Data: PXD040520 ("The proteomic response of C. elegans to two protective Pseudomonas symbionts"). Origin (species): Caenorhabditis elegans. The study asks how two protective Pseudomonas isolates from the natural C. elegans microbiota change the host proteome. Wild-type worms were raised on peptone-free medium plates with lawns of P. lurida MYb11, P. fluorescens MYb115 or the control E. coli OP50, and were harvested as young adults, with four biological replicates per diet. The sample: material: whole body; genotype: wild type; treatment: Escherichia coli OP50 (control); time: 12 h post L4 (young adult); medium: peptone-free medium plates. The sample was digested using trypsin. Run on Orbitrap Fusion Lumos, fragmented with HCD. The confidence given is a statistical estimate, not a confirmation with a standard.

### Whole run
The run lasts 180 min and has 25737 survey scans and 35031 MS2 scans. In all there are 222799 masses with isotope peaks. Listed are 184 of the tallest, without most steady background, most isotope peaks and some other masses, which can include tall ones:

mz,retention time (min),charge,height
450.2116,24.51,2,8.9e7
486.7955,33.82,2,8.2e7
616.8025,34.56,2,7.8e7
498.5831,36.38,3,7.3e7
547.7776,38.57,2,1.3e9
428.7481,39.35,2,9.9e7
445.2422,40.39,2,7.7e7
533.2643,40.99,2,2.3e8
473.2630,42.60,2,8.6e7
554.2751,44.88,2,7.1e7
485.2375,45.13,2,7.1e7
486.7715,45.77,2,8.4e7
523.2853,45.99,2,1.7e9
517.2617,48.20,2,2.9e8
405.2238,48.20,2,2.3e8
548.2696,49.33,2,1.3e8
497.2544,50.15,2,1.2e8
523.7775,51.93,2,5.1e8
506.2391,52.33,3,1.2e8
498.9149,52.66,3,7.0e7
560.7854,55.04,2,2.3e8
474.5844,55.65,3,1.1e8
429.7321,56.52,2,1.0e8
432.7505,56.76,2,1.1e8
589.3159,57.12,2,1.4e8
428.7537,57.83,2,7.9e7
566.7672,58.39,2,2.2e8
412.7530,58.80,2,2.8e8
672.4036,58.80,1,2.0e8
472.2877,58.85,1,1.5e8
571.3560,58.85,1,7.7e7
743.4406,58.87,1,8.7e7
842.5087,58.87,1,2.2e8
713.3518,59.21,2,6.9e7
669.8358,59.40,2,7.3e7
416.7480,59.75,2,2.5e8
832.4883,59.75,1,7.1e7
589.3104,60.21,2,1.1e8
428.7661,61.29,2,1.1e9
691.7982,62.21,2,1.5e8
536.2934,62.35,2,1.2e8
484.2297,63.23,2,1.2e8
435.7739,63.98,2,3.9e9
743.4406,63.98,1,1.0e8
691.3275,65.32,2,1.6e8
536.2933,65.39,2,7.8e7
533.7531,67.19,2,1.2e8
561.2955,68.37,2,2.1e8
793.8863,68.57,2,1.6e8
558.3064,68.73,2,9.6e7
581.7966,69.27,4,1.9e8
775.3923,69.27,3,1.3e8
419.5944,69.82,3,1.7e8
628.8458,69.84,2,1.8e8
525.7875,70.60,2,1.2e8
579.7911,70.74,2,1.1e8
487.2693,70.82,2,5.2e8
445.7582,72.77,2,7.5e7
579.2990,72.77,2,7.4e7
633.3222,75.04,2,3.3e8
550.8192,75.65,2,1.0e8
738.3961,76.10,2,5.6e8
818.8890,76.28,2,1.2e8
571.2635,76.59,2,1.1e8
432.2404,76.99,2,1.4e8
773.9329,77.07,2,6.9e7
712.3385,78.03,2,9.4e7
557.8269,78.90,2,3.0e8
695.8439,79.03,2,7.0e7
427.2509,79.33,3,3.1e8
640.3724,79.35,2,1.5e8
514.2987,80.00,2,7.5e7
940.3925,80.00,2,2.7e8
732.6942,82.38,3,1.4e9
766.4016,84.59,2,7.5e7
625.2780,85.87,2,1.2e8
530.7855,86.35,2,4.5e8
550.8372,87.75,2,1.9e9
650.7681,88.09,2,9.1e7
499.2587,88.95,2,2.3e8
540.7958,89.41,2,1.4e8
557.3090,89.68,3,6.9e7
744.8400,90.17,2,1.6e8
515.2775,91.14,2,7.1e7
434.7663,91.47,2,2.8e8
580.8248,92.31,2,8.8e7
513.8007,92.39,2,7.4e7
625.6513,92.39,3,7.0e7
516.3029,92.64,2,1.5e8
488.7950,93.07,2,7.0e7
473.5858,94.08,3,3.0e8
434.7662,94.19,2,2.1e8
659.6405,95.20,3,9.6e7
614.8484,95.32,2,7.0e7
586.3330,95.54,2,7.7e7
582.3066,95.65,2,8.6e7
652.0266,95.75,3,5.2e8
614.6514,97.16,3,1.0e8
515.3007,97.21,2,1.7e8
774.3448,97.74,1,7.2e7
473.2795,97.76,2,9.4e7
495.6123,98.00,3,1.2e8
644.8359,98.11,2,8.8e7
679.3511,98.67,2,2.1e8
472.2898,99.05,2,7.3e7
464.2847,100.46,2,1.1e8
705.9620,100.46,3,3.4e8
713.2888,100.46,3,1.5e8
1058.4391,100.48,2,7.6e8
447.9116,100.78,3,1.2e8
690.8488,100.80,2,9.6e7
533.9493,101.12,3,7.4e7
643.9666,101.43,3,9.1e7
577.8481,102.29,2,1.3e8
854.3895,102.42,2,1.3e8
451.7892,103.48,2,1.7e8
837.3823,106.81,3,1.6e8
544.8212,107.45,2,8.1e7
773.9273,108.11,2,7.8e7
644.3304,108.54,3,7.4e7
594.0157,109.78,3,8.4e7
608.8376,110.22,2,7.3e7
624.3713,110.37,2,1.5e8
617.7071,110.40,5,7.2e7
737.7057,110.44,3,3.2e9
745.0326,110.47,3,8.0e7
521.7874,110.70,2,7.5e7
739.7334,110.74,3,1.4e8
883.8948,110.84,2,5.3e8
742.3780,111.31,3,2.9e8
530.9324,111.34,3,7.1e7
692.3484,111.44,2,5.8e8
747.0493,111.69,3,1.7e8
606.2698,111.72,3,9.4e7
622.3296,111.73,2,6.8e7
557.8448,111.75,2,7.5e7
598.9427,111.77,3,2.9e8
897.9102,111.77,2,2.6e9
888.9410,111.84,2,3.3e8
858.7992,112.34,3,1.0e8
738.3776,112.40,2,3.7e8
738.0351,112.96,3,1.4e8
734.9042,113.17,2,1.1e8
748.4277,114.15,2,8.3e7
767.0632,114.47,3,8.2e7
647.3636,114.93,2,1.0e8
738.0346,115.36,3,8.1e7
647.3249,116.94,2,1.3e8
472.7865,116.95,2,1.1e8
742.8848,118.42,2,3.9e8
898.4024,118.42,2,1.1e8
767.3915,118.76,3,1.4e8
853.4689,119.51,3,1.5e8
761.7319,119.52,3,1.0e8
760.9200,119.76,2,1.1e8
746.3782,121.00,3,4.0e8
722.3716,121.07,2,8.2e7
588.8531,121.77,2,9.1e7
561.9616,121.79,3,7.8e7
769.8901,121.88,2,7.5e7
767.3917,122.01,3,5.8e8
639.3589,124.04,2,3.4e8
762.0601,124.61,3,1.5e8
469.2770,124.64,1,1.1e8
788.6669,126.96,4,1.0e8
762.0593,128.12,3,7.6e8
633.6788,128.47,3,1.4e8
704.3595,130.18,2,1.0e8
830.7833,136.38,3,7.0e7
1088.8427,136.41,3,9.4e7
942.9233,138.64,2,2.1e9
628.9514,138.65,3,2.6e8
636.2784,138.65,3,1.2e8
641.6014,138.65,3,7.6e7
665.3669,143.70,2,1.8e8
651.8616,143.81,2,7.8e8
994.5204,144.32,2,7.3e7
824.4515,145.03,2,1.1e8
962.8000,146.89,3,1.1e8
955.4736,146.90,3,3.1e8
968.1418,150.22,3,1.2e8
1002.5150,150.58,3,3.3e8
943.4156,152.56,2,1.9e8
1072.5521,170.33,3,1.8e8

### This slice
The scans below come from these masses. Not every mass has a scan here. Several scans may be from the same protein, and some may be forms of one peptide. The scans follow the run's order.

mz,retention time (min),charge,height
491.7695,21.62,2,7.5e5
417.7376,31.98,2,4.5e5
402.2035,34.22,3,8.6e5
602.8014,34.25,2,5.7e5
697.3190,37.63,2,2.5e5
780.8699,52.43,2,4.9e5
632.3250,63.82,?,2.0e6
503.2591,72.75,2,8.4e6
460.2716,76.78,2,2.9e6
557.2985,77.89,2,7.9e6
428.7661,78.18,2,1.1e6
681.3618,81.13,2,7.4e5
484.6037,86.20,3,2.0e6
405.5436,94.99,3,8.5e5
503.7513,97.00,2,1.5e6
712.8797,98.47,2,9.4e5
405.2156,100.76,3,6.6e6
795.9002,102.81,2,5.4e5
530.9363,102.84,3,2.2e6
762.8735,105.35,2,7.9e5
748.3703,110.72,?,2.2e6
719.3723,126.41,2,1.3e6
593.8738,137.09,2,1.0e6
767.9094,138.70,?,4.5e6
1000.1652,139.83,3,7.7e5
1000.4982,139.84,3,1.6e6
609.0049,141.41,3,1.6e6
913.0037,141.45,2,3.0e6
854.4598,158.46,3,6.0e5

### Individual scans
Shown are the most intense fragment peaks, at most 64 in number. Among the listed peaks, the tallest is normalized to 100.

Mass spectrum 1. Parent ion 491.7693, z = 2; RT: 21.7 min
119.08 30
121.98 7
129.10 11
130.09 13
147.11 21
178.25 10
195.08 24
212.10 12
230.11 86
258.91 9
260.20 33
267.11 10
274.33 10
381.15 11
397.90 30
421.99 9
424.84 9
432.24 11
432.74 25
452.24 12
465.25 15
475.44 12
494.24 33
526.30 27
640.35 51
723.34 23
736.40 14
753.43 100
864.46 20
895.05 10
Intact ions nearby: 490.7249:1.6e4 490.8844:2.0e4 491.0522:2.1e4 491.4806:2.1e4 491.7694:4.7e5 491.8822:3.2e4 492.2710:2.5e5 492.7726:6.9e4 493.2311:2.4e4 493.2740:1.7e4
Best candidate: TQINHEIK
Probability: 99%
Assigned peaks:
119.08 30 ?
121.98 7 ?
129.10 11 y1-H2O
130.09 13 y1-NH3
147.11 21 y1
178.25 10 ?
195.08 24 ?
212.10 12 b2-H2O
230.11 86 b2
258.91 9 ?
260.20 33 y2
267.11 10 internal-HE
274.33 10 ?
381.15 11 internal-NHE
397.90 30 ?
421.99 9 ?
424.84 9 ?
432.24 11 y7-H2O++
432.74 25 y7-NH3++
452.24 12 ?
465.25 15 ?
475.44 12 ?
494.24 33 internal-INHE
526.30 27 y4
640.35 51 y5
723.34 23 b6
736.40 14 y6-NH3
753.43 100 y6
864.46 20 y7-NH3
895.05 10 ?

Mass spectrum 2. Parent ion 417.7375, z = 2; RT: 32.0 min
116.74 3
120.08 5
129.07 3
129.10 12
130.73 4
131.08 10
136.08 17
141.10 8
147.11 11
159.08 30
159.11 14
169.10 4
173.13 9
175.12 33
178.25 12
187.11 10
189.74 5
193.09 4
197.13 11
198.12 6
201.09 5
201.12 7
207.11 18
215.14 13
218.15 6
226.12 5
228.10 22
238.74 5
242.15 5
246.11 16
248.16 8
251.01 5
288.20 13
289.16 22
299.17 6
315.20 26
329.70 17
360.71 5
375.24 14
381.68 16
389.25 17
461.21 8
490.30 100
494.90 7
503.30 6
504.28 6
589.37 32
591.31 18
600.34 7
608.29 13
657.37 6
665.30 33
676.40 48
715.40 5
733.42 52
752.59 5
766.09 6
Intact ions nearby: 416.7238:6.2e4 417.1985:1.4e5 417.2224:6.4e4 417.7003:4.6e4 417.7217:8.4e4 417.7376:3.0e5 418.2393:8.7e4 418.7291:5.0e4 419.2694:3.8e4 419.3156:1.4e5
Best candidate: TGSVTTLR
Probability: 99%
Assigned peaks:
116.74 3 ?
120.08 5 ?
129.07 3 ?
129.10 12 ?
130.73 4 ?
131.08 10 a2
136.08 17 ?
141.10 8 ?
147.11 11 ?
159.08 30 b2
159.11 14 internal-SV-CO
169.10 4 internal-SV-H2O
173.13 9 internal-VT-CO
175.12 33 y1
178.25 12 ?
187.11 10 internal-SV
189.74 5 ?
193.09 4 ?
197.13 11 internal-TL-H2O
198.12 6 ?
201.09 5 ?
201.12 7 internal-VT
207.11 18 ?
215.14 13 internal-TL
218.15 6 ?
226.12 5 ?
228.10 22 b3-H2O
238.74 5 ?
242.15 5 ?
246.11 16 b3
248.16 8 ?
251.01 5 ?
288.20 13 y2
289.16 22 ?
299.17 6 ?
315.20 26 ?
329.70 17 y6-H2O++
360.71 5 ?
375.24 14 ?
381.68 16 ?
389.25 17 y3
461.21 8 ?
490.30 100 y4
494.90 7 ?
503.30 6 ?
504.28 6 ?
589.37 32 y5
591.31 18 ?
600.34 7 ?
608.29 13 ?
657.37 6 ?
665.30 33 ?
676.40 48 y6
715.40 5 y7-H2O
733.42 52 y7
752.59 5 ?
766.09 6 ?

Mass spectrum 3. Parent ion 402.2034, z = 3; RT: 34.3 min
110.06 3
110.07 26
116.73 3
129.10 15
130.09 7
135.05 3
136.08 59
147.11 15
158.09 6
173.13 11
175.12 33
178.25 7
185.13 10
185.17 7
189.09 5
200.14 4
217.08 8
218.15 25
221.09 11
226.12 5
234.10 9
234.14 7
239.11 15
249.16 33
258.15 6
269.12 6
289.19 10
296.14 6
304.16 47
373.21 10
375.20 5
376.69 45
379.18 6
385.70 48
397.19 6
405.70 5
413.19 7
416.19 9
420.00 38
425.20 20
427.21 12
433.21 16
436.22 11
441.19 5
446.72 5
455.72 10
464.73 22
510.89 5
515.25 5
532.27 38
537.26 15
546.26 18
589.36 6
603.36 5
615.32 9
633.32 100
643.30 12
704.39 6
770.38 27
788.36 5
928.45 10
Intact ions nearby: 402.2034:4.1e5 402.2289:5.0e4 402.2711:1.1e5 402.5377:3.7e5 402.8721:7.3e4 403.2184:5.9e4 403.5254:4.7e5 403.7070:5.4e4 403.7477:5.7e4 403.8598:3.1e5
Best candidate: LYGTHTVEER
Probability: 99%
Assigned peaks:
110.06 3 ?
110.07 26 Imm-H
116.73 3 ?
129.10 15 ?
130.09 7 ?
135.05 3 ?
136.08 59 Imm-Y
147.11 15 ?
158.09 6 y1-NH3
173.13 11 ?
175.12 33 y1
178.25 7 ?
185.13 10 ?
185.17 7 ?
189.09 5 ?
200.14 4 ?
217.08 8 ?
218.15 25 ?
221.09 11 internal-YG
226.12 5 ?
234.10 9 ?
234.14 7 ?
239.11 15 internal-TH
249.16 33 a2
258.15 6 ?
269.12 6 ?
289.19 10 ?
296.14 6 internal-GTH
304.16 47 y2
373.21 10 ?
375.20 5 ?
376.69 45 y6-H2O++
379.18 6 ?
385.70 48 y6++
397.19 6 internal-GTHT
405.70 5 ?
413.19 7 ?
416.19 9 ?
420.00 38 ?
425.20 20 ?
427.21 12 y7-H2O++
433.21 16 y3
436.22 11 y7++
441.19 5 ?
446.72 5 ?
455.72 10 y8-H2O++
464.73 22 y8++
510.89 5 ?
515.25 5 y4-NH3
532.27 38 y4
537.26 15 y9-H2O++
546.26 18 y9++
589.36 6 ?
603.36 5 ?
615.32 9 y5-H2O
633.32 100 y5
643.30 12 ?
704.39 6 ?
770.38 27 y6
788.36 5 ?
928.45 10 y8

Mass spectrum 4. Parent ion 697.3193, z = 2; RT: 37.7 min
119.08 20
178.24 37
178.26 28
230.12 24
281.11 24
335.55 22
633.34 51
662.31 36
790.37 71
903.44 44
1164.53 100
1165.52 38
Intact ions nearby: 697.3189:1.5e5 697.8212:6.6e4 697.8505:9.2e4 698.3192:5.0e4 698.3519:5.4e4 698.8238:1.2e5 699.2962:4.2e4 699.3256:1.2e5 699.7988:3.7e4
Best candidate: TQTC[Carbamidomethyl]IQNC[Carbamidomethyl]VNR
Probability: 90%
Assigned peaks:
119.08 20 ?
178.24 37 ?
178.26 28 ?
230.12 24 b2
281.11 24 ?
335.55 22 ?
633.34 51 ?
662.31 36 y5
790.37 71 y6
903.44 44 ?
1164.53 100 y9
1165.52 38 ?

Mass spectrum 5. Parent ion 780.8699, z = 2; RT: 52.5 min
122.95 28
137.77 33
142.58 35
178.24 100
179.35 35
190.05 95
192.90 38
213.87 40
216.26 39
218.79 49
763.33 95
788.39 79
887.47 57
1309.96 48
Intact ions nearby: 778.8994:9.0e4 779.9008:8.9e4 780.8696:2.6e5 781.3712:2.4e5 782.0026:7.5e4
Best candidate: [Acetyl]-M[Oxidation]IQNEVSATHGSTK
Probability: 60%
Other contenders: something unlisted - 40%
Assigned peaks:
122.95 28 ?
137.77 33 ?
142.58 35 ?
178.24 100 ?
179.35 35 ?
190.05 95 b1
192.90 38 ?
213.87 40 ?
216.26 39 ?
218.79 49 ?
763.33 95 ?
788.39 79 y8
887.47 57 y9
1309.96 48 ?

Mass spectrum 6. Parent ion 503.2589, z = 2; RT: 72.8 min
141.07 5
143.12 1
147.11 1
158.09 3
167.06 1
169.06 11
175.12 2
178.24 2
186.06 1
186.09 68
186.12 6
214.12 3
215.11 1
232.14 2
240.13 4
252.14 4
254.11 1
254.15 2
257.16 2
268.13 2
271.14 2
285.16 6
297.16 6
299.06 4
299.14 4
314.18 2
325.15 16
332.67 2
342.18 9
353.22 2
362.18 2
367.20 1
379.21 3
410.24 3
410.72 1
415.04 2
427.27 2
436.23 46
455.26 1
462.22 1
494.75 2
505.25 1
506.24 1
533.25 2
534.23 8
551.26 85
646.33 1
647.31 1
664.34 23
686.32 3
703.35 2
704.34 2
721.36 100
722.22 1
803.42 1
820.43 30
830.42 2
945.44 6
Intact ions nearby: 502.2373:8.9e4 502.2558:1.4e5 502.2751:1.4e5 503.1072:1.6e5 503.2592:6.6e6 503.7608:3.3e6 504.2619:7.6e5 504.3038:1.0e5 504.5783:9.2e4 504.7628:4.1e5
Best candidate: NGVAIGFDGR
Probability: 95%
Assigned peaks:
141.07 5 ?
143.12 1 ?
147.11 1 ?
158.09 3 y1-NH3
167.06 1 ?
169.06 11 ?
175.12 2 y1
178.24 2 ?
186.06 1 ?
186.09 68 ?
186.12 6 ?
214.12 3 ?
215.11 1 y2-NH3
232.14 2 y2
240.13 4 ?
252.14 4 ?
254.11 1 b3-NH3
254.15 2 ?
257.16 2 ?
268.13 2 ?
271.14 2 b3
285.16 6 ?
297.16 6 ?
299.06 4 ?
299.14 4 ?
314.18 2 a4
325.15 16 b4-NH3
332.67 2 y6++
342.18 9 b4
353.22 2 ?
362.18 2 ?
367.20 1 ?
379.21 3 ?
410.24 3 ?
410.72 1 ?
415.04 2 ?
427.27 2 a5
436.23 46 ?
455.26 1 b5
462.22 1 ?
494.75 2 precursor-NH3++
505.25 1 ?
506.24 1 ?
533.25 2 y5-H2O
534.23 8 y5-NH3
551.26 85 y5
646.33 1 y6-H2O
647.31 1 y6-NH3
664.34 23 y6
686.32 3 ?
703.35 2 ?
704.34 2 ?
721.36 100 ?
722.22 1 ?
803.42 1 ?
820.43 30 ?
830.42 2 ?
945.44 6 ?

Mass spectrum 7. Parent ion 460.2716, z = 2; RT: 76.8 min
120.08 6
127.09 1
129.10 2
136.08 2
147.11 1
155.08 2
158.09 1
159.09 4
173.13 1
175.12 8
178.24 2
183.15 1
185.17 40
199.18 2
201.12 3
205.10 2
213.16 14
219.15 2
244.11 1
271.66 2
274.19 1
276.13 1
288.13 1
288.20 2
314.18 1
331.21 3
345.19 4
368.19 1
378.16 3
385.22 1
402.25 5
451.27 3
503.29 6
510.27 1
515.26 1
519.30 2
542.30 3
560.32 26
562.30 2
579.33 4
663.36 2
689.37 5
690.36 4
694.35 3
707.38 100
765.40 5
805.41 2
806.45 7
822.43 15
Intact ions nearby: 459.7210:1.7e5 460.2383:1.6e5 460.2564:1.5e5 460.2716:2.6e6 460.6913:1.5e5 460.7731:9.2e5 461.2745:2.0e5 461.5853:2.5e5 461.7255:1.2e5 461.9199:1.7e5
Best candidate: LVFGTAGVR
Probability: 99%
Assigned peaks:
120.08 6 Imm-F
127.09 1 ?
129.10 2 ?
136.08 2 ?
147.11 1 ?
155.08 2 ?
158.09 1 y1-NH3
159.09 4 ?
173.13 1 ?
175.12 8 y1
178.24 2 ?
183.15 1 ?
185.17 40 a2
199.18 2 ?
201.12 3 ?
205.10 2 internal-FG
213.16 14 b2
219.15 2 ?
244.11 1 ?
271.66 2 y6-H2O++
274.19 1 y2
276.13 1 ?
288.13 1 ?
288.20 2 ?
314.18 1 y3-NH3
331.21 3 y3
345.19 4 y7-H2O++
368.19 1 ?
378.16 3 ?
385.22 1 y4-NH3
402.25 5 y4
451.27 3 precursor-H2O++
503.29 6 y5
510.27 1 ?
515.26 1 ?
519.30 2 ?
542.30 3 y6-H2O
560.32 26 y6
562.30 2 ?
579.33 4 ?
663.36 2 ?
689.37 5 y7-H2O
690.36 4 y7-NH3
694.35 3 ?
707.38 100 y7
765.40 5 ?
805.41 2 ?
806.45 7 y8
822.43 15 ?

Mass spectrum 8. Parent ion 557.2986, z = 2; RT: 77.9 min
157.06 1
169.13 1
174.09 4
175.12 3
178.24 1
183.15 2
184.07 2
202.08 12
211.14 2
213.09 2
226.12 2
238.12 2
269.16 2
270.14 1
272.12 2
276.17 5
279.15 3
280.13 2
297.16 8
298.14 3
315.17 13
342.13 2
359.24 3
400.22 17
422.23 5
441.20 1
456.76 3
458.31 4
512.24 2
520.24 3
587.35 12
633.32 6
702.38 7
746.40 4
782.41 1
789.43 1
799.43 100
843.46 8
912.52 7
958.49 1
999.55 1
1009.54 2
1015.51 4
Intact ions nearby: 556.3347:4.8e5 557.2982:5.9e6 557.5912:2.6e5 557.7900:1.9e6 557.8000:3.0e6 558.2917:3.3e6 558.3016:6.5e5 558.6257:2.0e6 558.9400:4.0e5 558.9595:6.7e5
Best candidate: NSLPDEVAIR
Probability: 99%
Assigned peaks:
157.06 1 ?
169.13 1 ?
174.09 4 a2
175.12 3 y1
178.24 1 ?
183.15 2 internal-LP-CO
184.07 2 b2-H2O
202.08 12 b2
211.14 2 internal-LP
213.09 2 internal-PD
226.12 2 ?
238.12 2 ?
269.16 2 ?
270.14 1 ?
272.12 2 ?
276.17 5 ?
279.15 3 ?
280.13 2 ?
297.16 8 b3-H2O
298.14 3 b3-NH3
315.17 13 b3
342.13 2 internal-PDE
359.24 3 y3
400.22 17 y7++
422.23 5 ?
441.20 1 internal-PDEV
456.76 3 y8++
458.31 4 y4
512.24 2 internal-PDEVA
520.24 3 ?
587.35 12 y5
633.32 6 ?
702.38 7 y6
746.40 4 ?
782.41 1 y7-NH3
789.43 1 ?
799.43 100 y7
843.46 8 ?
912.52 7 y8
958.49 1 ?
999.55 1 y9
1009.54 2 ?
1015.51 4 ?

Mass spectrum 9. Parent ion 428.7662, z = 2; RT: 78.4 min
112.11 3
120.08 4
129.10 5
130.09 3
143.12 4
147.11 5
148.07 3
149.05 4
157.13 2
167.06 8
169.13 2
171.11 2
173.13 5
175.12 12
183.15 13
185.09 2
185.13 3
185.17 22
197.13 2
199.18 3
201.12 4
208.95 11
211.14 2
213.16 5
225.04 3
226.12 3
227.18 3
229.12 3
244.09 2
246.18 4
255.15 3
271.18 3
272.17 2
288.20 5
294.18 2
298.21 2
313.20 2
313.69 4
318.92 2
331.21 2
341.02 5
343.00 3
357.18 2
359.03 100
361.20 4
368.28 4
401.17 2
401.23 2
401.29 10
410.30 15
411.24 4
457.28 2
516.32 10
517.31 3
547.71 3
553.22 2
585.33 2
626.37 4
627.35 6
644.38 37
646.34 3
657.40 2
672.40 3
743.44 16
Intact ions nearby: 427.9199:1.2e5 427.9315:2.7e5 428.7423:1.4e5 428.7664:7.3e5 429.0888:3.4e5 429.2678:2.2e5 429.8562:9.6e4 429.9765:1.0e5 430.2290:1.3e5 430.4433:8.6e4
Best candidate: LVQDILR
Probability: 99%
Assigned peaks:
112.11 3 ?
120.08 4 ?
129.10 5 ?
130.09 3 ?
143.12 4 ?
147.11 5 ?
148.07 3 ?
149.05 4 ?
157.13 2 ?
167.06 8 ?
169.13 2 ?
171.11 2 ?
173.13 5 ?
175.12 12 y1
183.15 13 ?
185.09 2 ?
185.13 3 ?
185.17 22 a2
197.13 2 ?
199.18 3 ?
201.12 4 ?
208.95 11 ?
211.14 2 ?
213.16 5 b2
225.04 3 ?
226.12 3 ?
227.18 3 ?
229.12 3 ?
244.09 2 ?
246.18 4 ?
255.15 3 ?
271.18 3 y2-NH3
272.17 2 ?
288.20 5 y2
294.18 2 ?
298.21 2 ?
313.20 2 ?
313.69 4 y5-H2O++
318.92 2 ?
331.21 2 ?
341.02 5 ?
343.00 3 ?
357.18 2 internal-QDI
359.03 100 ?
361.20 4 ?
368.28 4 ?
401.17 2 ?
401.23 2 ?
401.29 10 y3
410.30 15 ?
411.24 4 ?
457.28 2 ?
516.32 10 y4
517.31 3 ?
547.71 3 ?
553.22 2 ?
585.33 2 ?
626.37 4 y5-H2O
627.35 6 y5-NH3
644.38 37 y5
646.34 3 ?
657.40 2 ?
672.40 3 ?
743.44 16 y6

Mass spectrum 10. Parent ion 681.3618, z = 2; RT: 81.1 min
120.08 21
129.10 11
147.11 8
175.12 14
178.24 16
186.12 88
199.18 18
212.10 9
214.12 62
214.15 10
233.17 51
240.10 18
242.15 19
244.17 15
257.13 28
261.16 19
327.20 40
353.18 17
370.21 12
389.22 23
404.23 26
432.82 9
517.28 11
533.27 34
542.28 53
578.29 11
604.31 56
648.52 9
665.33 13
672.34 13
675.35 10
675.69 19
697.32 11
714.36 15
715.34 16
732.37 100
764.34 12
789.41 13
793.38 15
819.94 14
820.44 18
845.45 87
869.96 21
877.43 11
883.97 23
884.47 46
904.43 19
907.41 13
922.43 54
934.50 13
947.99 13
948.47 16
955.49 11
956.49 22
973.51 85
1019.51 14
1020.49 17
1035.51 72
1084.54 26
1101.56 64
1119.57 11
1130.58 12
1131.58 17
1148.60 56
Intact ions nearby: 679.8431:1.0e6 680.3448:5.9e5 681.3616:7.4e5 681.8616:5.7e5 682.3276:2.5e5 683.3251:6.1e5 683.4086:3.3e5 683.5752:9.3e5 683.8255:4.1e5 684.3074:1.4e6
Best candidate: FLQQLQAETQR
Probability: 99%
Assigned peaks:
120.08 21 Imm-F
129.10 11 ?
147.11 8 ?
175.12 14 y1
178.24 16 ?
186.12 88 ?
199.18 18 ?
212.10 9 ?
214.12 62 ?
214.15 10 internal-LQ-CO
233.17 51 a2
240.10 18 ?
242.15 19 internal-LQ
244.17 15 ?
257.13 28 internal-QQ
261.16 19 b2
327.20 40 ?
353.18 17 ?
370.21 12 internal-LQQ
389.22 23 b3
404.23 26 y3
432.82 9 ?
517.28 11 b4
533.27 34 y4
542.28 53 y9-H2O++
578.29 11 ?
604.31 56 y5
648.52 9 ?
665.33 13 ?
672.34 13 ?
675.35 10 ?
675.69 19 ?
697.32 11 ?
714.36 15 y6-H2O
715.34 16 y6-NH3
732.37 100 y6
764.34 12 ?
789.41 13 ?
793.38 15 ?
819.94 14 ?
820.44 18 ?
845.45 87 y7
869.96 21 ?
877.43 11 ?
883.97 23 ?
884.47 46 ?
904.43 19 ?
907.41 13 ?
922.43 54 ?
934.50 13 ?
947.99 13 ?
948.47 16 ?
955.49 11 ?
956.49 22 y8-NH3
973.51 85 y8
1019.51 14 ?
1020.49 17 ?
1035.51 72 ?
1084.54 26 y9-NH3
1101.56 64 y9
1119.57 11 ?
1130.58 12 ?
1131.58 17 ?
1148.60 56 ?

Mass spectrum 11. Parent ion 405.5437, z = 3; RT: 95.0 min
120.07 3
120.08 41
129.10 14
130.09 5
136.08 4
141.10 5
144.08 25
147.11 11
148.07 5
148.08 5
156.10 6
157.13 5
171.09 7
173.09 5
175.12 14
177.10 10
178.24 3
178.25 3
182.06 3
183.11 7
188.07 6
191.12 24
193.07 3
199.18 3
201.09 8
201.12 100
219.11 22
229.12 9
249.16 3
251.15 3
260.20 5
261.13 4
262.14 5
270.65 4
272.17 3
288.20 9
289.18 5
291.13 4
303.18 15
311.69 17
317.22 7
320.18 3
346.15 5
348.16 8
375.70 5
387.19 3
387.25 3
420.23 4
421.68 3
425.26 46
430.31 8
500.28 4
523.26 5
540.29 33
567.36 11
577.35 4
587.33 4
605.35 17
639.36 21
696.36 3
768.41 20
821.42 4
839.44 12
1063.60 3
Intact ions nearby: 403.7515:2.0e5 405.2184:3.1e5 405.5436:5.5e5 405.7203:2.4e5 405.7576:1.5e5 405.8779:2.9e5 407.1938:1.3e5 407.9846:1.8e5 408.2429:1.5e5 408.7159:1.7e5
Best candidate: DIFAEVN[Deamidated]HIR
Probability: 99%
Assigned peaks:
120.07 3 ?
120.08 41 Imm-F
129.10 14 ?
130.09 5 ?
136.08 4 ?
141.10 5 ?
144.08 25 ?
147.11 11 ?
148.07 5 ?
148.08 5 ?
156.10 6 ?
157.13 5 ?
171.09 7 ?
173.09 5 internal-AE-CO
175.12 14 y1
177.10 10 ?
178.24 3 ?
178.25 3 ?
182.06 3 ?
183.11 7 ?
188.07 6 ?
191.12 24 internal-FA-CO
193.07 3 ?
199.18 3 ?
201.09 8 internal-AE
201.12 100 a2
219.11 22 internal-FA
229.12 9 b2
249.16 3 ?
251.15 3 internal-HI
260.20 5 ?
261.13 4 ?
262.14 5 y4-NH3++
270.65 4 y4++
272.17 3 ?
288.20 9 y2
289.18 5 ?
291.13 4 ?
303.18 15 ?
311.69 17 ?
317.22 7 ?
320.18 3 y5++
346.15 5 ?
348.16 8 internal-FAE
375.70 5 y6-H2O++
387.19 3 ?
387.25 3 ?
420.23 4 y7++
421.68 3 ?
425.26 46 y3
430.31 8 ?
500.28 4 ?
523.26 5 y4-NH3
540.29 33 y4
567.36 11 ?
577.35 4 ?
587.33 4 ?
605.35 17 ?
639.36 21 y5
696.36 3 ?
768.41 20 y6
821.42 4 y7-H2O
839.44 12 y7
1063.60 3 ?

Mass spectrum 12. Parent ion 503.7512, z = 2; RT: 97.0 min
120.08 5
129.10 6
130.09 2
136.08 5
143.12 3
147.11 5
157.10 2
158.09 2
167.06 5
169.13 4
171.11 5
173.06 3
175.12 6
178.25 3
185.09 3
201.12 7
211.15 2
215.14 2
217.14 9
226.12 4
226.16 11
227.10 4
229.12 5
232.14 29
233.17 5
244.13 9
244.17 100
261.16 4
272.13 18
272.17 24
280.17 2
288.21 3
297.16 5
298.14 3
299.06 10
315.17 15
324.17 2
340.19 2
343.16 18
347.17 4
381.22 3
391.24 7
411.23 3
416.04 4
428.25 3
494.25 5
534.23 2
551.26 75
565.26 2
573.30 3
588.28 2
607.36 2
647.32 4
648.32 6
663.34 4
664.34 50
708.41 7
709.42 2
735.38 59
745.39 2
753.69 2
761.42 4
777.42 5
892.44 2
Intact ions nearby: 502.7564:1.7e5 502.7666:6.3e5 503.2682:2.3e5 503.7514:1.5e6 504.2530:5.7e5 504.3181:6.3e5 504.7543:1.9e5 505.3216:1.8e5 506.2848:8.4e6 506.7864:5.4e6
Compared with scan 6, this peptide measures about 0.98 Da heavier. Recurring here: that scan's y1, y2, y5 and y6. Moved by the same mass: that scan's b3 to 272.13, b4 to 343.16.
Best candidate: N[Deamidated]GVAIGFDGR
Probability: 98%
Assigned peaks:
120.08 5 Imm-F
129.10 6 internal-GV-CO
130.09 2 ?
136.08 5 ?
143.12 3 internal-VA-CO
147.11 5 ?
157.10 2 internal-GV
158.09 2 y1-NH3
167.06 5 ?
169.13 4 ?
171.11 5 internal-VA
173.06 3 b2
175.12 6 y1
178.25 3 ?
185.09 3 ?
201.12 7 ?
211.15 2 ?
215.14 2 ?
217.14 9 ?
226.12 4 ?
226.16 11 ?
227.10 4 ?
229.12 5 ?
232.14 29 y2
233.17 5 ?
244.13 9 a3
244.17 100 ?
261.16 4 ?
272.13 18 b3
272.17 24 ?
280.17 2 ?
288.21 3 ?
297.16 5 ?
298.14 3 ?
299.06 10 ?
315.17 15 a4
324.17 2 y6-NH3++
340.19 2 ?
343.16 18 b4
347.17 4 y3
381.22 3 ?
391.24 7 ?
411.23 3 ?
416.04 4 ?
428.25 3 ?
494.25 5 ?
534.23 2 y5-NH3
551.26 75 y5
565.26 2 ?
573.30 3 ?
588.28 2 ?
607.36 2 ?
647.32 4 y6-NH3
648.32 6 ?
663.34 4 ?
664.34 50 y6
708.41 7 ?
709.42 2 ?
735.38 59 y7
745.39 2 ?
753.69 2 ?
761.42 4 ?
777.42 5 ?
892.44 2 ?

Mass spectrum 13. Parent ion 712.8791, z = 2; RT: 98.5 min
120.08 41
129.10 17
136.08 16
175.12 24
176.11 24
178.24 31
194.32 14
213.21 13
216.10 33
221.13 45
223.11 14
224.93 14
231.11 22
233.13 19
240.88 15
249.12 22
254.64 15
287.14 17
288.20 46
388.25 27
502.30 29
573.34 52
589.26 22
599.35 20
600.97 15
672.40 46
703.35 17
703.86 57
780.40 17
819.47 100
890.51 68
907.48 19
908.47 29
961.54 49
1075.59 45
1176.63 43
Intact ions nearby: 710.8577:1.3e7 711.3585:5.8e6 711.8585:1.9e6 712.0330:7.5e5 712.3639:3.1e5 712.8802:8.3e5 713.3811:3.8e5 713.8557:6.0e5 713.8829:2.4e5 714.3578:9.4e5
Best candidate: FTTNAAFVANLQK
Probability: 99%
Assigned peaks:
120.08 41 Imm-F
129.10 17 y1-H2O
136.08 16 ?
175.12 24 ?
176.11 24 ?
178.24 31 ?
194.32 14 ?
213.21 13 ?
216.10 33 internal-TN
221.13 45 a2
223.11 14 ?
224.93 14 ?
231.11 22 b2-H2O
233.13 19 ?
240.88 15 ?
249.12 22 b2
254.64 15 ?
287.14 17 internal-TNA
288.20 46 ?
388.25 27 y3
502.30 29 y4
573.34 52 y5
589.26 22 b6-NH3
599.35 20 ?
600.97 15 ?
672.40 46 y6
703.35 17 ?
703.86 57 ?
780.40 17 ?
819.47 100 y7
890.51 68 y8
907.48 19 ?
908.47 29 ?
961.54 49 y9
1075.59 45 y10
1176.63 43 y11

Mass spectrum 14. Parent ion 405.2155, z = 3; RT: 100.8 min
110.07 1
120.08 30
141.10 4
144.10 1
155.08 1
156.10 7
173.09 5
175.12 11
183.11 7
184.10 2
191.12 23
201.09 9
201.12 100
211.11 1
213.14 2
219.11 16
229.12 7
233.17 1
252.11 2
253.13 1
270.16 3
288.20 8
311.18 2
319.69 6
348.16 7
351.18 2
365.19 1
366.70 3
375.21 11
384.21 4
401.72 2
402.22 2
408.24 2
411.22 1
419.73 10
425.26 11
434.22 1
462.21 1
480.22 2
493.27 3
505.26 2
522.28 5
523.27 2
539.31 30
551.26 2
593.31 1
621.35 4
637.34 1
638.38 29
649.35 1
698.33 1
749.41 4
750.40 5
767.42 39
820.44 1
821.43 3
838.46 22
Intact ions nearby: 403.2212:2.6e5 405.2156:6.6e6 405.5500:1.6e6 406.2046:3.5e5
Compared with scan 11, this peptide measures about 0.98 Da lighter. Recurring here: scan 11's b2, y1, y2 and y3. Moved by the same mass, divided by the ion's charge: that scan's y4 to 539.31, y4++ to 270.16, y5 to 638.38, y5++ to 319.69, y6 to 767.42.
Best candidate: DIFAEVNHIR
Probability: 99%
Assigned peaks:
110.07 1 Imm-H
120.08 30 Imm-F
141.10 4 ?
144.10 1 ?
155.08 1 ?
156.10 7 ?
173.09 5 internal-AE-CO
175.12 11 y1
183.11 7 ?
184.10 2 ?
191.12 23 internal-FA-CO
201.09 9 internal-AE
201.12 100 a2
211.11 1 b2-H2O
213.14 2 y3++
219.11 16 internal-FA
229.12 7 b2
233.17 1 ?
252.11 2 internal-NH
253.13 1 ?
270.16 3 y4++
288.20 8 y2
311.18 2 y5-NH3++
319.69 6 y5++
348.16 7 internal-FAE
351.18 2 internal-VNH
365.19 1 internal-NHI
366.70 3 ?
375.21 11 y6-H2O++
384.21 4 y6++
401.72 2 ?
402.22 2 ?
408.24 2 y3-NH3
411.22 1 y7-NH3++
419.73 10 y7++
425.26 11 y3
434.22 1 ?
462.21 1 ?
480.22 2 internal-EVNH
493.27 3 y8++
505.26 2 ?
522.28 5 y4-NH3
523.27 2 ?
539.31 30 y4
551.26 2 ?
593.31 1 ?
621.35 4 y5-NH3
637.34 1 ?
638.38 29 y5
649.35 1 ?
698.33 1 ?
749.41 4 y6-H2O
750.40 5 y6-NH3
767.42 39 y6
820.44 1 ?
821.43 3 y7-NH3
838.46 22 y7

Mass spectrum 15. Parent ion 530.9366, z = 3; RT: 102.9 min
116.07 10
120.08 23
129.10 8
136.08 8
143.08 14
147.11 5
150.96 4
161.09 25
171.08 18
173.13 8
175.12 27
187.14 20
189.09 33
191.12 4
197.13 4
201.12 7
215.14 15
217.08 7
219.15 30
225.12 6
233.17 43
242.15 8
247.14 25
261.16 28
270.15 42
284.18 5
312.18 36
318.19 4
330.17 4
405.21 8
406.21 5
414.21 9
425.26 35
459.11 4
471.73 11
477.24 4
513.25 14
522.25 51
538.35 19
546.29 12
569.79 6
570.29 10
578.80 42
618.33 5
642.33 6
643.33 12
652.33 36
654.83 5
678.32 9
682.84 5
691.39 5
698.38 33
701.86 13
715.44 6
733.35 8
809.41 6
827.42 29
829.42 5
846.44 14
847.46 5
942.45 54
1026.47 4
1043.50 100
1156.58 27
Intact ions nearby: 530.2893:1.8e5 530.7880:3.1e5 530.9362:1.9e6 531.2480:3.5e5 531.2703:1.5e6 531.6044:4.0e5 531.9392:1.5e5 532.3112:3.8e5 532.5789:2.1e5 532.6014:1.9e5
Best candidate: STVFLTDEC[Carbamidomethyl]ILHR
Probability: 99%
Assigned peaks:
116.07 10 ?
120.08 23 Imm-F
129.10 8 ?
136.08 8 ?
143.08 14 ?
147.11 5 ?
150.96 4 ?
161.09 25 a2
171.08 18 b2-H2O
173.13 8 internal-TV-CO
175.12 27 y1
187.14 20 internal-LT-CO
189.09 33 b2
191.12 4 ?
197.13 4 internal-LT-H2O
201.12 7 internal-TV
215.14 15 internal-LT
217.08 7 internal-TD
219.15 30 internal-VF-CO
225.12 6 ?
233.17 43 internal-FL-CO
242.15 8 ?
247.14 25 internal-VF
261.16 28 internal-FL
270.15 42 b3-H2O
284.18 5 ?
312.18 36 y2
318.19 4 ?
330.17 4 internal-LTD
405.21 8 y6-H2O++
406.21 5 ?
414.21 9 y6++
425.26 35 y3
459.11 4 ?
471.73 11 y7++
477.24 4 ?
513.25 14 y8-H2O++
522.25 51 y8++
538.35 19 y4
546.29 12 ?
569.79 6 y9-H2O++
570.29 10 ?
578.80 42 y9++
618.33 5 ?
642.33 6 ?
643.33 12 y10-H2O++
652.33 36 y10++
654.83 5 ?
678.32 9 ?
682.84 5 ?
691.39 5 ?
698.38 33 y5
701.86 13 y11++
715.44 6 ?
733.35 8 ?
809.41 6 y6-H2O
827.42 29 y6
829.42 5 ?
846.44 14 ?
847.46 5 ?
942.45 54 y7
1026.47 4 y8-NH3
1043.50 100 y8
1156.58 27 y9

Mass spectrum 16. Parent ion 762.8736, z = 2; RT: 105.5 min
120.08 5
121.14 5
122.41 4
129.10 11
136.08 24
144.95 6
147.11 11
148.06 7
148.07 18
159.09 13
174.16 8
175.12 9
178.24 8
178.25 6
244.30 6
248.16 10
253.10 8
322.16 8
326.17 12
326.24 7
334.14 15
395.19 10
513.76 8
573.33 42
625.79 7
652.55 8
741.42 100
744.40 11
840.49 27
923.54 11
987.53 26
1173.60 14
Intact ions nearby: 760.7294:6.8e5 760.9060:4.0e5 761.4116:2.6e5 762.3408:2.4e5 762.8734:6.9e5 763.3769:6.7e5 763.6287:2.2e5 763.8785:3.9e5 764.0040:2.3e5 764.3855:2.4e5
Best candidate: STYWM[Oxidation]VPAPEVTK
Probability: 99%
Assigned peaks:
120.08 5 ?
121.14 5 ?
122.41 4 ?
129.10 11 y1-H2O
136.08 24 Imm-Y
144.95 6 ?
147.11 11 y1
148.06 7 ?
148.07 18 ?
159.09 13 Imm-W
174.16 8 ?
175.12 9 ?
178.24 8 ?
178.25 6 ?
244.30 6 ?
248.16 10 y2
253.10 8 ?
322.16 8 ?
326.17 12 internal-PEV
326.24 7 ?
334.14 15 b3-H2O
395.19 10 internal-PAPE
513.76 8 ?
573.33 42 y5
625.79 7 ?
652.55 8 ?
741.42 100 y7
744.40 11 ?
840.49 27 y8
923.54 11 ?
987.53 26 y9
1173.60 14 y10

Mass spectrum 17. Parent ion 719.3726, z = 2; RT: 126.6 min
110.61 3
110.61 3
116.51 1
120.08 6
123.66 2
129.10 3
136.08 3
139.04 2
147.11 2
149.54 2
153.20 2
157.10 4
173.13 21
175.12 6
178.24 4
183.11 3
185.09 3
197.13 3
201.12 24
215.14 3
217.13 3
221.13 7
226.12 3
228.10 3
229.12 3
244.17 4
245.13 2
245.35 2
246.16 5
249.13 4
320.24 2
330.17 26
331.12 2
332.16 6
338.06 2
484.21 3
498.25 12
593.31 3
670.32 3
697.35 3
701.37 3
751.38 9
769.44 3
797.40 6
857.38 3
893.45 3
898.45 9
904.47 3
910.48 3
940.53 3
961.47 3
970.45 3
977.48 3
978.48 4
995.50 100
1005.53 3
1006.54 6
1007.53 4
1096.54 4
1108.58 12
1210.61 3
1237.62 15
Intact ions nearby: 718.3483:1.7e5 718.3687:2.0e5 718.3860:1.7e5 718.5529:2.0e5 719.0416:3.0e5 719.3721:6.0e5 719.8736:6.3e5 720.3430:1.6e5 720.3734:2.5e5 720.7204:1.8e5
Best candidate: TVELPFGTFAEAR
Probability: 99%
Assigned peaks:
110.61 3 ?
110.61 3 ?
116.51 1 ?
120.08 6 Imm-F
123.66 2 ?
129.10 3 ?
136.08 3 ?
139.04 2 ?
147.11 2 ?
149.54 2 ?
153.20 2 ?
157.10 4 ?
173.13 21 a2
175.12 6 y1
178.24 4 ?
183.11 3 b2-H2O
185.09 3 ?
197.13 3 ?
201.12 24 b2
215.14 3 ?
217.13 3 internal-PF-CO
221.13 7 internal-TF-CO
226.12 3 ?
228.10 3 ?
229.12 3 internal-VE
244.17 4 ?
245.13 2 internal-PF
245.35 2 ?
246.16 5 y2
249.13 4 internal-TF
320.24 2 ?
330.17 26 b3
331.12 2 ?
332.16 6 ?
338.06 2 ?
484.21 3 ?
498.25 12 y9++
593.31 3 y5
670.32 3 ?
697.35 3 ?
701.37 3 ?
751.38 9 y7
769.44 3 ?
797.40 6 ?
857.38 3 ?
893.45 3 ?
898.45 9 y8
904.47 3 ?
910.48 3 ?
940.53 3 ?
961.47 3 ?
970.45 3 ?
977.48 3 y9-H2O
978.48 4 y9-NH3
995.50 100 y9
1005.53 3 ?
1006.54 6 ?
1007.53 4 ?
1096.54 4 ?
1108.58 12 y10
1210.61 3 ?
1237.62 15 y11

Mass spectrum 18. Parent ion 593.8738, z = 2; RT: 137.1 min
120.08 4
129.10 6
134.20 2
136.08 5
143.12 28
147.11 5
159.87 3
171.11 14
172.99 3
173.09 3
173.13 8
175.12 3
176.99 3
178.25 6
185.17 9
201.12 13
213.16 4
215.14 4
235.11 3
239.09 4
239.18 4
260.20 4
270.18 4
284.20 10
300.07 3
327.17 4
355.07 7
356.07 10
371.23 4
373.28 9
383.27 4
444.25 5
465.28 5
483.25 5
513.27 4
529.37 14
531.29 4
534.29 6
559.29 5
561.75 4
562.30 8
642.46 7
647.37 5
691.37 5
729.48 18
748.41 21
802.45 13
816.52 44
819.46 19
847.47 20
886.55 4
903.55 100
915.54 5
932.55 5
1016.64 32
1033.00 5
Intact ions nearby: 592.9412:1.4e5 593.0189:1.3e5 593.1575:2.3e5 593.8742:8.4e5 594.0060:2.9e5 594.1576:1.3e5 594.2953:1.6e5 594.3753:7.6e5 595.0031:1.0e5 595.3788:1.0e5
Best candidate: GIISSSLGVLLK
Probability: 99%
Assigned peaks:
120.08 4 ?
129.10 6 y1-H2O
134.20 2 ?
136.08 5 ?
143.12 28 a2
147.11 5 y1
159.87 3 ?
171.11 14 b2
172.99 3 ?
173.09 3 ?
173.13 8 internal-IS-CO
175.12 3 ?
176.99 3 ?
178.25 6 ?
185.17 9 internal-VL-CO
201.12 13 internal-IS
213.16 4 internal-VL
215.14 4 ?
235.11 3 ?
239.09 4 ?
239.18 4 ?
260.20 4 y2
270.18 4 internal-LGV
284.20 10 b3
300.07 3 ?
327.17 4 ?
355.07 7 ?
356.07 10 ?
371.23 4 b4
373.28 9 y3
383.27 4 internal-LGVL
444.25 5 ?
465.28 5 ?
483.25 5 ?
513.27 4 ?
529.37 14 y5
531.29 4 ?
534.29 6 ?
559.29 5 ?
561.75 4 ?
562.30 8 ?
642.46 7 y6
647.37 5 ?
691.37 5 ?
729.48 18 y7
748.41 21 ?
802.45 13 ?
816.52 44 y8
819.46 19 ?
847.47 20 ?
886.55 4 ?
903.55 100 y9
915.54 5 ?
932.55 5 ?
1016.64 32 y10
1033.00 5 ?

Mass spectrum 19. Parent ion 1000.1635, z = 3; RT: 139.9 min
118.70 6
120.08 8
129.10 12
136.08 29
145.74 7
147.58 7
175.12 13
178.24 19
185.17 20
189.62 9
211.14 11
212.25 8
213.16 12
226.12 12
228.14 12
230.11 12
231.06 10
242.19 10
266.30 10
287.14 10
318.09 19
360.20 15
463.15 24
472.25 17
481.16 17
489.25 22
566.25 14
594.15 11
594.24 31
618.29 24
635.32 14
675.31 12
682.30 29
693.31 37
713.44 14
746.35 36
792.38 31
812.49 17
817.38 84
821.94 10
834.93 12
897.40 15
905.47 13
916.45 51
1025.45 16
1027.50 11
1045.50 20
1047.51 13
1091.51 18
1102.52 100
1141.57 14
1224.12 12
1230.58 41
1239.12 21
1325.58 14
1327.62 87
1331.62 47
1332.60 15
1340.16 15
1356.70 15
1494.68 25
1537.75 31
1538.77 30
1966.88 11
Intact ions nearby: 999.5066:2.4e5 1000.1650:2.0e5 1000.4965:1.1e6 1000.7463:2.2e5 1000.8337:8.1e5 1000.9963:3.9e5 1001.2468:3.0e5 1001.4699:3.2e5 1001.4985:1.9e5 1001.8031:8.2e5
Best candidate: DDSYLVVLKPAGFVYTQGEVAQEEANR
Probability: 99%
Assigned peaks:
118.70 6 ?
120.08 8 Imm-F
129.10 12 ?
136.08 29 Imm-Y
145.74 7 ?
147.58 7 ?
175.12 13 y1
178.24 19 ?
185.17 20 internal-LV-CO
189.62 9 ?
211.14 11 ?
212.25 8 ?
213.16 12 internal-LV
226.12 12 internal-PAG
228.14 12 ?
230.11 12 internal-TQ
231.06 10 b2
242.19 10 internal-LK
266.30 10 ?
287.14 10 internal-TQG
318.09 19 b3
360.20 15 y3
463.15 24 b4-H2O
472.25 17 internal-PAGFV
481.16 17 b4
489.25 22 y4
566.25 14 ?
594.15 11 ?
594.24 31 b5
618.29 24 y5
635.32 14 internal-PAGFVY
675.31 12 b6-H2O
682.30 29 ?
693.31 37 b6
713.44 14 ?
746.35 36 y6
792.38 31 b7
812.49 17 ?
817.38 84 y7
821.94 10 ?
834.93 12 ?
897.40 15 ?
905.47 13 b8
916.45 51 y8
1025.45 16 ?
1027.50 11 ?
1045.50 20 y9
1047.51 13 y19++
1091.51 18 ?
1102.52 100 y10
1141.57 14 ?
1224.12 12 ?
1230.58 41 y11
1239.12 21 ?
1325.58 14 ?
1327.62 87 ?
1331.62 47 y12
1332.60 15 ?
1340.16 15 ?
1356.70 15 ?
1494.68 25 y13
1537.75 31 ?
1538.77 30 ?
1966.88 11 ?

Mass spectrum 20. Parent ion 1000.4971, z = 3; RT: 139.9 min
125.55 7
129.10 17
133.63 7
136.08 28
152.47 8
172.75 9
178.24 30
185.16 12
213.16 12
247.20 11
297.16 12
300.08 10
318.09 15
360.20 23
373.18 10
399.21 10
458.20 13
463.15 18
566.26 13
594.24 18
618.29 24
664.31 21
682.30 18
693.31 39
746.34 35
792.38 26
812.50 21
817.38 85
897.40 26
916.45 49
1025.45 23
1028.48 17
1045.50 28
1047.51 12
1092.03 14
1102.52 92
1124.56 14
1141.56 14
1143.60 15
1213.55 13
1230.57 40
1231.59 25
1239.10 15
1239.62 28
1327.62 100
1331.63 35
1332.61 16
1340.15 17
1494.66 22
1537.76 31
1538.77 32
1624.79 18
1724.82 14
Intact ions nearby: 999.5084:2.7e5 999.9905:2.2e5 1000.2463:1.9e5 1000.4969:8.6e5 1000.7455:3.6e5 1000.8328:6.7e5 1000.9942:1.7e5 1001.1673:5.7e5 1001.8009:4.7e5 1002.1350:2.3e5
Best candidate: DDSYLVVLKPAGFVYTQGEVAQEEANR as its M+1 isotope
Probability: 99%
Assigned peaks:
125.55 7 ?
129.10 17 ?
133.63 7 ?
136.08 28 Imm-Y
152.47 8 ?
172.75 9 ?
178.24 30 ?
185.16 12 internal-LV-CO
213.16 12 internal-LV
247.20 11 ?
297.16 12 ?
300.08 10 b3-H2O
318.09 15 b3
360.20 23 y3
373.18 10 ?
399.21 10 ?
458.20 13 ?
463.15 18 b4-H2O
566.26 13 ?
594.24 18 b5
618.29 24 y5
664.31 21 ?
682.30 18 ?
693.31 39 b6
746.34 35 y6
792.38 26 b7
812.50 21 ?
817.38 85 y7
897.40 26 ?
916.45 49 y8
1025.45 23 ?
1028.48 17 y9-NH3
1045.50 28 y9
1047.51 12 y19++
1092.03 14 ?
1102.52 92 y10
1124.56 14 ?
1141.56 14 ?
1143.60 15 ?
1213.55 13 y11-NH3
1230.57 40 y11
1231.59 25 ?
1239.10 15 ?
1239.62 28 ?
1327.62 100 ?
1331.63 35 y12
1332.61 16 ?
1340.15 17 ?
1494.66 22 ?
1537.76 31 ?
1538.77 32 ?
1624.79 18 ?
1724.82 14 ?

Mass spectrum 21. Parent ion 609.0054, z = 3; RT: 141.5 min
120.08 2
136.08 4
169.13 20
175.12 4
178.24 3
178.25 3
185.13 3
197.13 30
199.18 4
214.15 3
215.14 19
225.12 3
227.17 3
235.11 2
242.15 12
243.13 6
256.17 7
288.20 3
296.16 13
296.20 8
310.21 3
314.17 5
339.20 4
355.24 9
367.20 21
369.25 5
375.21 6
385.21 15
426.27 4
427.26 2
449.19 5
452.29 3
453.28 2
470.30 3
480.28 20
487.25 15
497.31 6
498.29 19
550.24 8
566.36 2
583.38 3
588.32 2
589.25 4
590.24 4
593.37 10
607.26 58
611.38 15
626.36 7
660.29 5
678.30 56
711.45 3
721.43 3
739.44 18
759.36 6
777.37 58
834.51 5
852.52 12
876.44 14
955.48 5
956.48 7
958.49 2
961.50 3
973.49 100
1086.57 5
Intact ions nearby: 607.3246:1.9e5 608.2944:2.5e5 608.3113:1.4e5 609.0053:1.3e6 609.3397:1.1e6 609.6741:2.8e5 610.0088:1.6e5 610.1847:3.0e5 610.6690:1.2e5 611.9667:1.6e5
Best candidate: EIAALLQIPVVAGTC[Carbamidomethyl]NR
Probability: 99%
Assigned peaks:
120.08 2 ?
136.08 4 ?
169.13 20 internal-PV-CO
175.12 4 y1
178.24 3 ?
178.25 3 ?
185.13 3 internal-IA
197.13 30 internal-PV
199.18 4 internal-LL-CO
214.15 3 internal-LQ-CO
215.14 19 a2
225.12 3 b2-H2O
227.17 3 internal-LL
235.11 2 ?
242.15 12 internal-LQ
243.13 6 b2
256.17 7 internal-IAA
288.20 3 ?
296.16 13 b3-H2O
296.20 8 internal-PVV
310.21 3 internal-IPV
314.17 5 b3
339.20 4 internal-QIP
355.24 9 internal-LLQ
367.20 21 b4-H2O
369.25 5 internal-IAAL
375.21 6 ?
385.21 15 b4
426.27 4 internal-ALLQ
427.26 2 ?
449.19 5 y3
452.29 3 internal-LQIP
453.28 2 ?
470.30 3 a5
480.28 20 b5-H2O
487.25 15 y9++
497.31 6 ?
498.29 19 b5
550.24 8 y4
566.36 2 ?
583.38 3 a6
588.32 2 ?
589.25 4 ?
590.24 4 y5-NH3
593.37 10 b6-H2O
607.26 58 y5
611.38 15 b6
626.36 7 ?
660.29 5 y6-H2O
678.30 56 y6
711.45 3 ?
721.43 3 b7-H2O
739.44 18 b7
759.36 6 y7-H2O
777.37 58 y7
834.51 5 b8-H2O
852.52 12 b8
876.44 14 y8
955.48 5 y9-H2O
956.48 7 ?
958.49 2 ?
961.50 3 ?
973.49 100 y9
1086.57 5 y10

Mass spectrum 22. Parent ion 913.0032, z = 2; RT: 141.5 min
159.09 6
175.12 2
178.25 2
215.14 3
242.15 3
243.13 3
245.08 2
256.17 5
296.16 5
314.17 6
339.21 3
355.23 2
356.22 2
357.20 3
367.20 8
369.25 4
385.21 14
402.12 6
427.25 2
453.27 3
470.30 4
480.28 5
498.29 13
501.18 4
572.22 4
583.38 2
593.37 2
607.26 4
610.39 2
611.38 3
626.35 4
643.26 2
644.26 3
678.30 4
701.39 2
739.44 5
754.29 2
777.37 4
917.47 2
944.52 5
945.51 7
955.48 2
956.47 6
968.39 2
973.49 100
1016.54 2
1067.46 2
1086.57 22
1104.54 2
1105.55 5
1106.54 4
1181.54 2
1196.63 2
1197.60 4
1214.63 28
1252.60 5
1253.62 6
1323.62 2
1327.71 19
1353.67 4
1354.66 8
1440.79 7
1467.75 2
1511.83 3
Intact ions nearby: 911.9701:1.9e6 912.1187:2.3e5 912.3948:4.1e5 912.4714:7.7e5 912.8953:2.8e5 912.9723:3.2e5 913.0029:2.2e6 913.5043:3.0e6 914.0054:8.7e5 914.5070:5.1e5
Same neutral mass as scan 21, at another charge and at about the same time. Shared peaks include scan 21's b6, b7, y1, y5, y6, y7, y9 and y10.
Best candidate: EIAALLQIPVVAGTC[Carbamidomethyl]NR
Probability: 99%
Assigned peaks:
159.09 6 ?
175.12 2 y1
178.25 2 ?
215.14 3 a2
242.15 3 internal-LQ
243.13 3 b2
245.08 2 ?
256.17 5 internal-IAA
296.16 5 b3-H2O
314.17 6 b3
339.21 3 ?
355.23 2 internal-LLQ
356.22 2 ?
357.20 3 ?
367.20 8 b4-H2O
369.25 4 internal-IAAL
385.21 14 b4
402.12 6 ?
427.25 2 ?
453.27 3 ?
470.30 4 a5
480.28 5 b5-H2O
498.29 13 b5
501.18 4 ?
572.22 4 ?
583.38 2 a6
593.37 2 b6-H2O
607.26 4 y5
610.39 2 ?
611.38 3 b6
626.35 4 ?
643.26 2 ?
644.26 3 ?
678.30 4 y6
701.39 2 ?
739.44 5 b7
754.29 2 ?
777.37 4 y7
917.47 2 ?
944.52 5 ?
945.51 7 ?
955.48 2 y9-H2O
956.47 6 y9-NH3
968.39 2 ?
973.49 100 y9
1016.54 2 ?
1067.46 2 ?
1086.57 22 y10
1104.54 2 ?
1105.55 5 ?
1106.54 4 ?
1181.54 2 ?
1196.63 2 y11-H2O
1197.60 4 y11-NH3
1214.63 28 y11
1252.60 5 ?
1253.62 6 ?
1323.62 2 ?
1327.71 19 y12
1353.67 4 ?
1354.66 8 ?
1440.79 7 y13
1467.75 2 ?
1511.83 3 y14

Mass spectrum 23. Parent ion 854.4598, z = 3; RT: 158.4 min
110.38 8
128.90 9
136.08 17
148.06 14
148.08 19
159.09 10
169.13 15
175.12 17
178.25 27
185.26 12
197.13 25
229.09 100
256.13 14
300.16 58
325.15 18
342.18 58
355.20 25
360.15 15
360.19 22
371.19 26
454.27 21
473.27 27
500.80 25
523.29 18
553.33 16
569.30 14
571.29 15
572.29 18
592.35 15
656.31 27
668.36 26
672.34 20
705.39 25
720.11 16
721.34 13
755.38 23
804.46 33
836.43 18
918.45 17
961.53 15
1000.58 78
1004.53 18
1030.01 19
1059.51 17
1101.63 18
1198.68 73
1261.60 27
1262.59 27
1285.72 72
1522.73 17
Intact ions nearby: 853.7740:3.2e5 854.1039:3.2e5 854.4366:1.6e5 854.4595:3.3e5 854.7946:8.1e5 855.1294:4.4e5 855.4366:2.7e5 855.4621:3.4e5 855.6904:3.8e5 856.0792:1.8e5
Best candidate: NNIPVYLFSEVSPTPVVSWATIK
Probability: 90%
Assigned peaks:
110.38 8 ?
128.90 9 ?
136.08 17 Imm-Y
148.06 14 ?
148.08 19 ?
159.09 10 Imm-W
169.13 15 internal-PV-CO
175.12 17 ?
178.25 27 ?
185.26 12 ?
197.13 25 internal-PV
229.09 100 b2
256.13 14 ?
300.16 58 ?
325.15 18 b3-NH3
342.18 58 b3
355.20 25 ?
360.15 15 ?
360.19 22 internal-PVY
371.19 26 ?
454.27 21 ?
473.27 27 internal-IPVY
500.80 25 y9++
523.29 18 internal-VYLF
553.33 16 ?
569.30 14 ?
571.29 15 ?
572.29 18 ?
592.35 15 ?
656.31 27 ?
668.36 26 ?
672.34 20 ?
705.39 25 y6
720.11 16 ?
721.34 13 ?
755.38 23 ?
804.46 33 y7
836.43 18 ?
918.45 17 ?
961.53 15 ?
1000.58 78 y9
1004.53 18 ?
1030.01 19 ?
1059.51 17 ?
1101.63 18 y10
1198.68 73 y11
1261.60 27 ?
1262.59 27 ?
1285.72 72 y12
1522.73 17 ?

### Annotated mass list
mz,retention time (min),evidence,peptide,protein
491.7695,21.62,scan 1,TQINHEIK,col-133
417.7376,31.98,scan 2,TGSVTTLR,pgm-2
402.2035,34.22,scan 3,LYGTHTVEER,ctps-1
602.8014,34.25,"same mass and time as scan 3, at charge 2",LYGTHTVEER,ctps-1
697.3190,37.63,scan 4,TQTC[Carbamidomethyl]IQNC[Carbamidomethyl]VNR,ddp-1
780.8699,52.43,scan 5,[Acetyl]-M[Oxidation]IQNEVSATHGSTK (uncertain),"cbs-1, if the peptide is right"
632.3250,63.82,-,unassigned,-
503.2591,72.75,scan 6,NGVAIGFDGR,pgm-2
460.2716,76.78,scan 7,LVFGTAGVR,pgm-2
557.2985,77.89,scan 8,NSLPDEVAIR,eif-6
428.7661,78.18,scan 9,LVQDILR,hrde-1
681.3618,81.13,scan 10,FLQQLQAETQR,ddp-1
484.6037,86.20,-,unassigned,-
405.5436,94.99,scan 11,DIFAEVN[Deamidated]HIR,col-133
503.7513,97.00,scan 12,N[Deamidated]GVAIGFDGR,pgm-2
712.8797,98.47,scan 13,FTTNAAFVANLQK,cbs-1
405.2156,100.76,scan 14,DIFAEVNHIR,col-133
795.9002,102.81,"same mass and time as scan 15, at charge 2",STVFLTDEC[Carbamidomethyl]ILHR,ctps-1
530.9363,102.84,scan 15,STVFLTDEC[Carbamidomethyl]ILHR,ctps-1
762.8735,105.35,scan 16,STYWM[Oxidation]VPAPEVTK,pgm-2
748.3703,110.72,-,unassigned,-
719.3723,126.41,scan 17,TVELPFGTFAEAR,cbs-1
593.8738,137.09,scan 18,GIISSSLGVLLK,ctps-1
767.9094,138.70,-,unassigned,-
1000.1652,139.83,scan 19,DDSYLVVLKPAGFVYTQGEVAQEEANR,hrde-1
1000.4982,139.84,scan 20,DDSYLVVLKPAGFVYTQGEVAQEEANR as its M+1 isotope,hrde-1
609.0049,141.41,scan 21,EIAALLQIPVVAGTC[Carbamidomethyl]NR,eif-6
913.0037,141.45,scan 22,EIAALLQIPVVAGTC[Carbamidomethyl]NR,eif-6
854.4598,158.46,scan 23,NNIPVYLFSEVSPTPVVSWATIK,pgm-2

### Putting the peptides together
- Scans 1, 11 and 14: 2 peptides of Nematode cuticle collagen N-terminal domain-containing protein (col-133, Q9XUE9). These scans cover residues 44-51 and 59-68 of its 304 residues.
- Scans 2, 6, 7, 12, 16 and 23: 5 peptides of Phosphoglucomutase-2 (pgm-2, O45934). These scans cover residues 48-56, 91-100, 117-139, 464-476 and 533-540 of its 595 residues.
- Scans 3, 15 and 18: 3 peptides of CTP synthase (ctps-1, A0A8S4QD99). These scans cover residues 41-52 and 485-507 of its 690 residues.
- Scans 4 and 10: 2 peptides of Mitochondrial import inner membrane translocase subunit Tim8 (ddp-1, Q9N408). These scans cover residues 11-21 and 53-63 of its 83 residues.
- Scans 8, 21 and 22: 2 peptides of Eukaryotic translation initiation factor 6 (eif-6, O62106). These scans cover residues 86-95 and 172-188 of its 246 residues.
- Scans 9, 19 and 20: 2 peptides of Argonaute protein hrde-1 (hrde-1, Q09249). These scans cover residues 186-212 and 512-518 of its 1032 residues.
- Scans 13 and 17: 2 peptides of Cystathionine beta-synthase cbs-1 (cbs-1, G5EFH8). These scans cover residues 130-142 and 160-172 of its 704 residues. Scan 5 may belong here too.